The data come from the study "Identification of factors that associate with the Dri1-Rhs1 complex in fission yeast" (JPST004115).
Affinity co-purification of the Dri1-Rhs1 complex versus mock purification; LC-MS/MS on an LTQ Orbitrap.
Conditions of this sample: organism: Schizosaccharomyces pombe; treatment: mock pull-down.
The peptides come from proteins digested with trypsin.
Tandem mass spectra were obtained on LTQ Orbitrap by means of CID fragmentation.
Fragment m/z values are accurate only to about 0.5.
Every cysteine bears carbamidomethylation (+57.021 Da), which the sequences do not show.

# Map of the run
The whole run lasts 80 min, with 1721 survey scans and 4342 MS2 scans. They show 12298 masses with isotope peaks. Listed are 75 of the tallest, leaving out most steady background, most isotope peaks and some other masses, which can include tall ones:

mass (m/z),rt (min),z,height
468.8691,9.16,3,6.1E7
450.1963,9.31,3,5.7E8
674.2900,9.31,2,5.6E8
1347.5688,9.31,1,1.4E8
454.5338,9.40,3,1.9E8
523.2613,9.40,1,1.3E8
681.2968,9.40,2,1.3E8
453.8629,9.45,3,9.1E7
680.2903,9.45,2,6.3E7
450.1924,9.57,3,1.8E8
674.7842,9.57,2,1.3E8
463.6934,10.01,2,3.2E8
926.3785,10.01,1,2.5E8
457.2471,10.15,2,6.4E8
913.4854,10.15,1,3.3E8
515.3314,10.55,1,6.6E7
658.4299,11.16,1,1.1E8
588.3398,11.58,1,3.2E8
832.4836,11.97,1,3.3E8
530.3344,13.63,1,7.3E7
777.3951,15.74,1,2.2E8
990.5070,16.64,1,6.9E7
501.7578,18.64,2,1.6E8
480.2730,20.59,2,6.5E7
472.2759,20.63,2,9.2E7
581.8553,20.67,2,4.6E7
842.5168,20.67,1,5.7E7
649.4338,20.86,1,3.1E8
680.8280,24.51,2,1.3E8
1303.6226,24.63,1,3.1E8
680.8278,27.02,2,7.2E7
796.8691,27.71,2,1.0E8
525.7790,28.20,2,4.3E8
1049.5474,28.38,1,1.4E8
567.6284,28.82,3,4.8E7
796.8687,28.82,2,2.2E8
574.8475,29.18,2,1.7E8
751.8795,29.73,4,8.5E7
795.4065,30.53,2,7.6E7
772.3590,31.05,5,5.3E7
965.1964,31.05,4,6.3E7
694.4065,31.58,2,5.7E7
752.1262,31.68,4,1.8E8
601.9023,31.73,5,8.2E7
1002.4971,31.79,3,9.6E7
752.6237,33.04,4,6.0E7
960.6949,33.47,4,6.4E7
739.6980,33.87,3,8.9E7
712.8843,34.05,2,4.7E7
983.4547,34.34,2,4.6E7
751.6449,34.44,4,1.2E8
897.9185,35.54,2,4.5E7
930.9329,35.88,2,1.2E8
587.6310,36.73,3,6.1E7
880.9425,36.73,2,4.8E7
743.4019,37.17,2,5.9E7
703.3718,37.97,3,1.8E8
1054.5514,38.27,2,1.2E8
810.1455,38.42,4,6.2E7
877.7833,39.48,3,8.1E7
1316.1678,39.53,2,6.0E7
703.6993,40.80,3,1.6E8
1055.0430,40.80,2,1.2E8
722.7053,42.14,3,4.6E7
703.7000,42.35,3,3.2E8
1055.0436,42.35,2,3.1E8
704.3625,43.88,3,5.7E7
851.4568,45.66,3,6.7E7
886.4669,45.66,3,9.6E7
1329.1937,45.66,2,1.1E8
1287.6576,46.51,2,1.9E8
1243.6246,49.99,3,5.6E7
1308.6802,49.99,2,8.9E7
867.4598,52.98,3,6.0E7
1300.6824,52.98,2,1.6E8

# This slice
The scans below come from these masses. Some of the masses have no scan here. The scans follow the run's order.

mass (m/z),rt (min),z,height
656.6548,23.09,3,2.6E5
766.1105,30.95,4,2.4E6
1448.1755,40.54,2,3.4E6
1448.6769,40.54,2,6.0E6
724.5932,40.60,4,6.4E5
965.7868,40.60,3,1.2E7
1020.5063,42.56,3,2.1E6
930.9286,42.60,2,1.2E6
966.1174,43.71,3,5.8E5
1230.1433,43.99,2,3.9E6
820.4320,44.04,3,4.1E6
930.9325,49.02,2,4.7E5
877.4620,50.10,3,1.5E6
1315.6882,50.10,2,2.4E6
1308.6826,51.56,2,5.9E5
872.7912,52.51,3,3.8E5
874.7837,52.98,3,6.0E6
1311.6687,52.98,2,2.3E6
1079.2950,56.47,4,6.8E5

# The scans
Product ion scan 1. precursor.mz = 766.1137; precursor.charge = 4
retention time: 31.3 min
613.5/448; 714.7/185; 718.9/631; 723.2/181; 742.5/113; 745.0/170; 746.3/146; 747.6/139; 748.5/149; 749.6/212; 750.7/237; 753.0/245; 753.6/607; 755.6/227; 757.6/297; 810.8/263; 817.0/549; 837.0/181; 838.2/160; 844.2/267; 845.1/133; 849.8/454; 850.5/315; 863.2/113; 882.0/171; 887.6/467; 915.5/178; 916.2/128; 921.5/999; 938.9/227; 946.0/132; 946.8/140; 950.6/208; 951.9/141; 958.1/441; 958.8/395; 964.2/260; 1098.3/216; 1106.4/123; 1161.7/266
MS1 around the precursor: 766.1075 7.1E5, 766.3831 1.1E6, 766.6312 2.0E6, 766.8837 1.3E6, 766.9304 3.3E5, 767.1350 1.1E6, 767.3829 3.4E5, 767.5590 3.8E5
Peak identities: y6 750.7, y15++ 714.7, y26+++ 817.0, b7 613.5
Call: GVGERGGKPGCRPPGGGGSGGAGSGFGSSQSWR at M+1
Reliability: doubtful, 30%
Other candidates: nothing close

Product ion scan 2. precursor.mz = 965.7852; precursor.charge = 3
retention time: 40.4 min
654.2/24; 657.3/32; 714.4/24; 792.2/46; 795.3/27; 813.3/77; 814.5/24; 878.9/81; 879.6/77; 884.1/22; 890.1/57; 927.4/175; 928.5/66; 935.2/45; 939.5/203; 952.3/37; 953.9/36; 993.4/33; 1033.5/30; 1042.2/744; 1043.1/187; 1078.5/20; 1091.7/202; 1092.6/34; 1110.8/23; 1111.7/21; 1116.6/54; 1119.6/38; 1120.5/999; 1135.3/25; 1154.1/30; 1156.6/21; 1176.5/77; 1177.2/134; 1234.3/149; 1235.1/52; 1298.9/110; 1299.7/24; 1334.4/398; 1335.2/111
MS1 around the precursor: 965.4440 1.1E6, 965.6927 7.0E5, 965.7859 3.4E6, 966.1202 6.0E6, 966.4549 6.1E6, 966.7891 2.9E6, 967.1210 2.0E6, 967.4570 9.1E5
Peak identities: y9 927.4, y13++ 654.2, y15++ 792.2, y19++ 1091.7, y20++ 1120.5, y21++ 1176.5, y22++ 1234.3, y23++ 1298.9, y24++ 1334.4, b6 657.3, b7 714.4, b18++ 1033.5, y9 iso1 928.5
Call: VEAEDLGIYYCFQGSHVPYTFGGGTK
Reliability: fairly confident, 85%
Other candidates: VEAEDLGVYYCFQGSHIPYTFGGGTK - doubtful, 5%
The evidence is split between these peptides.

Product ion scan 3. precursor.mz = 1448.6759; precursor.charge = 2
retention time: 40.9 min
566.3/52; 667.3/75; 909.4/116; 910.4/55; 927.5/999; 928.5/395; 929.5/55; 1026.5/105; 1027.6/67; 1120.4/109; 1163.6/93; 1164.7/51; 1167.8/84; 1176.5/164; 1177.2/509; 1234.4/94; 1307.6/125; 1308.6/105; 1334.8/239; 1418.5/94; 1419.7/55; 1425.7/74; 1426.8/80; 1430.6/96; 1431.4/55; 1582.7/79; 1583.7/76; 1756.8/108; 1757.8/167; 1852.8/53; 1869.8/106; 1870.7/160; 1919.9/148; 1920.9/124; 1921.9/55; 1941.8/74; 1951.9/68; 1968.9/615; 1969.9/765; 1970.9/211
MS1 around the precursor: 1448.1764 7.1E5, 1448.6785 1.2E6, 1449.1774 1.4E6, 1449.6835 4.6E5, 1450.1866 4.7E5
Relative to scan 2, this peptide measures about 1.00 Da heavier. Shared peaks include scan 2's y9, y20++, y22++ and y24++.
Peak identities: y6 566.3, y7 667.3, y9 927.5, y10 1026.5, y11 1163.6, y13 1307.6, y20++ 1120.4, y21++ 1177.2, y22++ 1234.4, y24++ 1334.8, b16 1870.7, y9-H2O 909.4, b16-H2O 1852.8, b17-H2O 1951.9, a17 1941.8, y9 iso1 928.5, y10 iso1 1027.6, y11 iso1 1164.7, y13 iso1 1308.6
Call: VEAEDLGIYYCFQ[Deamidated]GSHVPYTFGGGTK
Reliability: fairly confident, 85%
Other candidates: nothing close

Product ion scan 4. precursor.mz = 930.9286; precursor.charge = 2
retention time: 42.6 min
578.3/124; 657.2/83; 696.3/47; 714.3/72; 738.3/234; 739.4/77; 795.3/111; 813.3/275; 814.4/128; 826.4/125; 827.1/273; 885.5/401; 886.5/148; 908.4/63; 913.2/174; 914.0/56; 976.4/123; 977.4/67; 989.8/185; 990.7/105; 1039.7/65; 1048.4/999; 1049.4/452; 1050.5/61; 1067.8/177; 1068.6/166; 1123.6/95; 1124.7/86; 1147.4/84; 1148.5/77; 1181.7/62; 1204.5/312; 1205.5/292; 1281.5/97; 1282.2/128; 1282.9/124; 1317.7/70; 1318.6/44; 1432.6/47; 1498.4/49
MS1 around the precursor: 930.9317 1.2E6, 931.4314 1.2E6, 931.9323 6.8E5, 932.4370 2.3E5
Peak identities: no assignments
Call: no peptide assigned

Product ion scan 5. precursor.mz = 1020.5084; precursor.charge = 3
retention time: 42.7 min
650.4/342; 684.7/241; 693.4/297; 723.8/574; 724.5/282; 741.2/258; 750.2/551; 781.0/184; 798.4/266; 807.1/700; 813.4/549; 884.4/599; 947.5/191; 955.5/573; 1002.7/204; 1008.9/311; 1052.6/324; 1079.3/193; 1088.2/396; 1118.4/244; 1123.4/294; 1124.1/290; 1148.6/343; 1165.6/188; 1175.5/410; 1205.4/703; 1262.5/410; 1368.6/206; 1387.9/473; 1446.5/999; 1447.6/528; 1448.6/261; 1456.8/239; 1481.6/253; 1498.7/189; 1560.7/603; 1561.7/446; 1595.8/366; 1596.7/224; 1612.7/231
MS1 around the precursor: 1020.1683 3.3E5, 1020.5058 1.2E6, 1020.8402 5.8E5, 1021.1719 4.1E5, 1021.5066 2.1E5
Peak identities: y9 1002.7, y13 1446.5, y13++ 723.8, y25++ 1387.9, b7 813.4, b12++ 693.4, b12-NH3 1368.6, b14-H2O++ 798.4, y13 iso1 1447.6
Call: ERAMDPLSELQDDLTLDDTSQALNQLK
Reliability: leaning, 80%
Other candidates: nothing close

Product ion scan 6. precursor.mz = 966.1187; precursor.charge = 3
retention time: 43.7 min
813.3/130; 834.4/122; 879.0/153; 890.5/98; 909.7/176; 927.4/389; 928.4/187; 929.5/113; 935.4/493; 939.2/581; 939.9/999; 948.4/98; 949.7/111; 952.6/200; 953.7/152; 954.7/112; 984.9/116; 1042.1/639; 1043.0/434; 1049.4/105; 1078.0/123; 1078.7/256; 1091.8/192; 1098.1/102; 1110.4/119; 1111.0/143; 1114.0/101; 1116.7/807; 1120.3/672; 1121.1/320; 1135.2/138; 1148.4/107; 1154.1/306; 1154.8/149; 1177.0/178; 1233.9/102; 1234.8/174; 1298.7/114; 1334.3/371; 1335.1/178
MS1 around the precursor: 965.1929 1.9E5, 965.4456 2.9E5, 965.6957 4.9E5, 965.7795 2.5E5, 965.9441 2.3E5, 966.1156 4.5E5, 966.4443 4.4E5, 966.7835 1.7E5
Peak identities: y9 927.4, y19++ 1091.8, y20++ 1120.3, y21++ 1177.0, y23++ 1298.7, y24++ 1334.3, b16++ 935.4, b17++ 984.9, y8-NH3 813.3, y9 iso1 928.4
Call: VEAEDLGIYYCFQGSHVPYTFGGGTK at M+1
Reliability: tentative, 55%
Other candidates: VEAEDLGIYYCFQ[Deamidated]GSHVPYTFGGGTK - doubtful, 25%
A deamidated peptide is hard to tell from a heavier isotope of the unmodified one.

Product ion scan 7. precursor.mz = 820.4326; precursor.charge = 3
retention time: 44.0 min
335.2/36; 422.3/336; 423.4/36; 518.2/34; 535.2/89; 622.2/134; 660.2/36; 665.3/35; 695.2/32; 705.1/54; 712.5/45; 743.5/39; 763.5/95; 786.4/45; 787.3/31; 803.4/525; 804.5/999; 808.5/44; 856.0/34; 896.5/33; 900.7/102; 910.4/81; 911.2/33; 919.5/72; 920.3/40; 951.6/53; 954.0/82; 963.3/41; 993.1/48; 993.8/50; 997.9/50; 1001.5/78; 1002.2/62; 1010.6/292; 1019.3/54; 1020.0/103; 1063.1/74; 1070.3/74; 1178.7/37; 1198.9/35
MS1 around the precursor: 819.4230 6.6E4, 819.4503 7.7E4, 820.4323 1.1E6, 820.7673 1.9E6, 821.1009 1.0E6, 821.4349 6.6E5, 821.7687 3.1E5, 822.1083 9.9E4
Peak identities: y2 335.2, y3 422.3, y4 535.2, y5 622.2, y13++ 695.2, y17++ 900.7, b6 660.2, b20++ 1020.0, b21++ 1063.1, y4-NH3 518.2, y7-H2O 803.4, b18-H2O++ 910.4, b19-H2O++ 954.0, b20-H2O++ 1010.6, y3 iso1 423.4
Call: IVMTQSPLSLPVSLGDQASISCR
Reliability: fairly confident, 90%
Other candidates: nothing close

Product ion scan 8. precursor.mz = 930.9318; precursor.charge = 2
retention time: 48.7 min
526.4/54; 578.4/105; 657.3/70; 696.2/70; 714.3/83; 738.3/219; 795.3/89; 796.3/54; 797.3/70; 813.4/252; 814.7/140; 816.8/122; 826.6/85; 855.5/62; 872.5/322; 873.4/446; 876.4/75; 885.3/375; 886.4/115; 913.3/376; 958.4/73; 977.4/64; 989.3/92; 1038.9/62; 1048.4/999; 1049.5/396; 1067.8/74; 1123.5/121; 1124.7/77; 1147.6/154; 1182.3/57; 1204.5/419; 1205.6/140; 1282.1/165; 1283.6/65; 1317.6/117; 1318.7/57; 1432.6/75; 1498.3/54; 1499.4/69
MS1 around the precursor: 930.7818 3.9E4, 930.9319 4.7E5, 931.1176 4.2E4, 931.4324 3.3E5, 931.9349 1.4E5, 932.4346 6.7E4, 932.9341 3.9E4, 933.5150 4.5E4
Peak identities: no assignments
Call: unidentified

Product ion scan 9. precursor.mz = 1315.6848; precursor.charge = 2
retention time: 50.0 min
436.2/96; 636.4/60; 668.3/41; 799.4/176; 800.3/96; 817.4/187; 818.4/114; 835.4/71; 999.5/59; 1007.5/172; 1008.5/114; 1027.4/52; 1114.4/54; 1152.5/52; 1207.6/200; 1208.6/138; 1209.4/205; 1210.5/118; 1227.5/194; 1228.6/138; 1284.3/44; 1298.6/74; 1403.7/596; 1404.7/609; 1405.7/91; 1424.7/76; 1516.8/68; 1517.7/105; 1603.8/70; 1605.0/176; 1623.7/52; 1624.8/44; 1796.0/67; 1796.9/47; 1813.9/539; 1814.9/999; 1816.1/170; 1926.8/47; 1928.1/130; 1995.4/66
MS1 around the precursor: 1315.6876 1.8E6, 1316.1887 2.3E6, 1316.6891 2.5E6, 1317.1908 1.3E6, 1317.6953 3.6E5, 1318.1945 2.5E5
Peak identities: no assignments
Call: no reliable match

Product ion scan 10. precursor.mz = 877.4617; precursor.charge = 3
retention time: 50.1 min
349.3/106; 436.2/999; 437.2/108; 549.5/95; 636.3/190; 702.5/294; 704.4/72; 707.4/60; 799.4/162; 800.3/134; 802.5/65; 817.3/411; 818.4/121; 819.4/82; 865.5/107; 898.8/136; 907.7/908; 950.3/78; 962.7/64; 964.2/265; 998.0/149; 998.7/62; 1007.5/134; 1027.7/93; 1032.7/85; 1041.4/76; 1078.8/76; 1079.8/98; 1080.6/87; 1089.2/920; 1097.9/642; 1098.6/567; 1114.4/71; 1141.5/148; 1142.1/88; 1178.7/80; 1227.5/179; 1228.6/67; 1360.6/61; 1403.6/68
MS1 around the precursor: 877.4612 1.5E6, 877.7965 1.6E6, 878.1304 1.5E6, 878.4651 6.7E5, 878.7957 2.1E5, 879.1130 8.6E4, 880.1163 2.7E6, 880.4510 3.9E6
Peak identities: no assignments
Call: no peptide assigned

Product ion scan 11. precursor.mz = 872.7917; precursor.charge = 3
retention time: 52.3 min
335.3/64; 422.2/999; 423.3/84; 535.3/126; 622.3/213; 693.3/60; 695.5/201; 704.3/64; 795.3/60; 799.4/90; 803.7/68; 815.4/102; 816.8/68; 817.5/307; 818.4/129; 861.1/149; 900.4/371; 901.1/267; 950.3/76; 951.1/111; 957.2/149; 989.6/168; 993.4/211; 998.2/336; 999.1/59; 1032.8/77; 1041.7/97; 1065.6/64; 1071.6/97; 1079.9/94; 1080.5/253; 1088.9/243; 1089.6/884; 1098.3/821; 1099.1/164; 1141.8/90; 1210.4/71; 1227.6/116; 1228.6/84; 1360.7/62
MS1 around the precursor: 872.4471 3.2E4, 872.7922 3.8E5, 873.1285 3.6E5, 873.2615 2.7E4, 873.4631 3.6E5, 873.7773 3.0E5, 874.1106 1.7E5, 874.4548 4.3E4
Peak identities: no assignments
Call: unassigned

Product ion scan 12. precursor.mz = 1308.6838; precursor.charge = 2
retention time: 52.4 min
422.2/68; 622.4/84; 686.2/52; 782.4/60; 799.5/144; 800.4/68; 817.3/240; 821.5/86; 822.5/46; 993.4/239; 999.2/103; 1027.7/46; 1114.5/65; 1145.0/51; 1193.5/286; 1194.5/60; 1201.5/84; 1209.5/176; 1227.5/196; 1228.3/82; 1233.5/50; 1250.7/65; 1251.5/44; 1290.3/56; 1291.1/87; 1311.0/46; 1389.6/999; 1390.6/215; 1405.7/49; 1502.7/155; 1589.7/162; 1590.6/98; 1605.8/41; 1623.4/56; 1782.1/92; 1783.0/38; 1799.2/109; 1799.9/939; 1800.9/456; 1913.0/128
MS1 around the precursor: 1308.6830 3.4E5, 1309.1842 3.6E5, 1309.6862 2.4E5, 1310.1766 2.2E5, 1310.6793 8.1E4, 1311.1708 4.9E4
Peak identities: no assignments
Call: no reliable match

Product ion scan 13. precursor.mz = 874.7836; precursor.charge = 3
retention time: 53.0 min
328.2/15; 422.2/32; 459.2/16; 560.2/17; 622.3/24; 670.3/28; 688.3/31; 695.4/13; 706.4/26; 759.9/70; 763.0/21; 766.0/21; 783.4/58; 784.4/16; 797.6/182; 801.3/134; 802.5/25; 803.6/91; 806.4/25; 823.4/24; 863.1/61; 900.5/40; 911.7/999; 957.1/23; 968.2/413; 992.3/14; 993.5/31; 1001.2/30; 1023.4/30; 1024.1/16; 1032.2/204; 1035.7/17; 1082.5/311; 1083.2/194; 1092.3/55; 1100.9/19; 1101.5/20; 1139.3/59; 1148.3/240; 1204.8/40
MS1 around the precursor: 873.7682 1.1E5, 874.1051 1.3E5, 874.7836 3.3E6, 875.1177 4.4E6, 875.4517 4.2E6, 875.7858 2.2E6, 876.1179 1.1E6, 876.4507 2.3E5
Peak identities: y3 422.2, y5 622.3, y9 993.5, y17++ 900.5, b7 823.4, b19++ 1001.2, b13-H2O++ 706.4, b21-H2O++ 1092.3
Call: DFLM[Oxidation]AQTPLSLPVSLGDQASISCR
Reliability: tentative, 60%
Other candidates: nothing close

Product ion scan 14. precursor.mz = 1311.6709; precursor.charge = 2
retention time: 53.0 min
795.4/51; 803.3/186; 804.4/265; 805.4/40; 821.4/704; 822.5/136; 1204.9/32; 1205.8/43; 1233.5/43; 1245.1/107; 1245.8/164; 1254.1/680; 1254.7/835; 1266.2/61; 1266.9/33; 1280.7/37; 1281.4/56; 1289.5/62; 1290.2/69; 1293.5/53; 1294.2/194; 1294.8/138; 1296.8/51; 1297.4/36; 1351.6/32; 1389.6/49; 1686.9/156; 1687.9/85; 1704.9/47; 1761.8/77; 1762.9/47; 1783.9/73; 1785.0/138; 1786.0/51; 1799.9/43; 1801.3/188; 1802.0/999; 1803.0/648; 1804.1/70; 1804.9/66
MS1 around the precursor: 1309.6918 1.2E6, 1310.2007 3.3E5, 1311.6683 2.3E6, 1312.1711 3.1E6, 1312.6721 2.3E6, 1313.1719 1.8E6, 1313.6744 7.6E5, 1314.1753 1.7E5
Peak identities: y7 821.4, y13 1389.6, y17 1799.9, y23++ 1254.1, b11 1233.5, b16 1686.9, b17 1802.0, y7-H2O 803.3, y7-NH3 804.4, y23-H2O++ 1245.1, b17-H2O 1783.9, b17-NH3 1785.0, a11 1205.8, y7 iso1 822.5, b16 iso1 1687.9, b17-NH3 iso1 1786.0, b17 iso1 1803.0
Call: DFLM[Oxidation]AQTPLSLPVSLGDQASISCR
Reliability: leaning, 80%
Other candidates: nothing close

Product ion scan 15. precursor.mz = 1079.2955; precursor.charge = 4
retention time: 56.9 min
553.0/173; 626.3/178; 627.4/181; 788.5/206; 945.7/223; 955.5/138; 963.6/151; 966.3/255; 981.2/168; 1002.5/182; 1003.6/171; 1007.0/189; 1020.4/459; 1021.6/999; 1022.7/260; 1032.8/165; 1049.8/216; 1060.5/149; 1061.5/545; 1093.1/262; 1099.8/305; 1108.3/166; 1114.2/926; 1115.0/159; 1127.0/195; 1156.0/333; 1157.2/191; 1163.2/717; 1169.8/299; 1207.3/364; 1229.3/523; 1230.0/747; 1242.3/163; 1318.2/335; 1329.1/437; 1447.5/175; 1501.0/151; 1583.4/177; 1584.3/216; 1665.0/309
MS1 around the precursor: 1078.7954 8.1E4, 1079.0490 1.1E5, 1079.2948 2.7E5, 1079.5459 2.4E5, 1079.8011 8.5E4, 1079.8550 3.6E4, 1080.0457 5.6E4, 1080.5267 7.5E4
Peak identities: b17++ 966.3, b23++ 1318.2
Call: NQNHLESTTHISDSVMHLPSRHIPHSSTGISTRVTN[Deamidated]PPK
Reliability: doubtful, 20%
Other candidates: NQNHLESTTHISDSVMHLPSRHIPHSSTGISTRVTNPPK at M+1 - doubtful, 15%; NQN[Deamidated]HLESTTHISDSVMHLPSRHIPHSSTGISTRVTNPPK - doubtful, 10%; N[Deamidated]QNHLESTTHISDSVMHLPSRHIPHSSTGISTRVTNPPK - doubtful, 10%
A deamidated peptide is hard to tell from a heavier isotope of the unmodified one.

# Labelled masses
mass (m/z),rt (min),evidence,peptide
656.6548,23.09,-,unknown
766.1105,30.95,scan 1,GVGERGGKPGCRPPGGGGSGGAGSGFGSSQSWR at M+1 (only a guess)
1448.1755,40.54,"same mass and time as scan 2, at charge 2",VEAEDLGIYYCFQGSHVPYTFGGGTK
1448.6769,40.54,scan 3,VEAEDLGIYYCFQ[Deamidated]GSHVPYTFGGGTK
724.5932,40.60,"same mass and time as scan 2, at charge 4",VEAEDLGIYYCFQGSHVPYTFGGGTK
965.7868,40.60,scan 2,VEAEDLGIYYCFQGSHVPYTFGGGTK
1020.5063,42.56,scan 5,ERAMDPLSELQDDLTLDDTSQALNQLK (uncertain)
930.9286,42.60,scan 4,unknown
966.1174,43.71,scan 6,VEAEDLGIYYCFQGSHVPYTFGGGTK at M+1 (uncertain)
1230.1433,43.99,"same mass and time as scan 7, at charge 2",IVMTQSPLSLPVSLGDQASISCR
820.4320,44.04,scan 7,IVMTQSPLSLPVSLGDQASISCR
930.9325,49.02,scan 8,unknown
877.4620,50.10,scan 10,unknown
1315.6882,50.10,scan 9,unknown
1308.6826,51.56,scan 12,unknown
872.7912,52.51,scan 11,unknown
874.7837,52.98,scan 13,DFLM[Oxidation]AQTPLSLPVSLGDQASISCR (uncertain)
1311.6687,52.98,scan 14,DFLM[Oxidation]AQTPLSLPVSLGDQASISCR (uncertain)
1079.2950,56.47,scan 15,NQNHLESTTHISDSVMHLPSRHIPHSSTGISTRVTN[Deamidated]PPK (only a guess)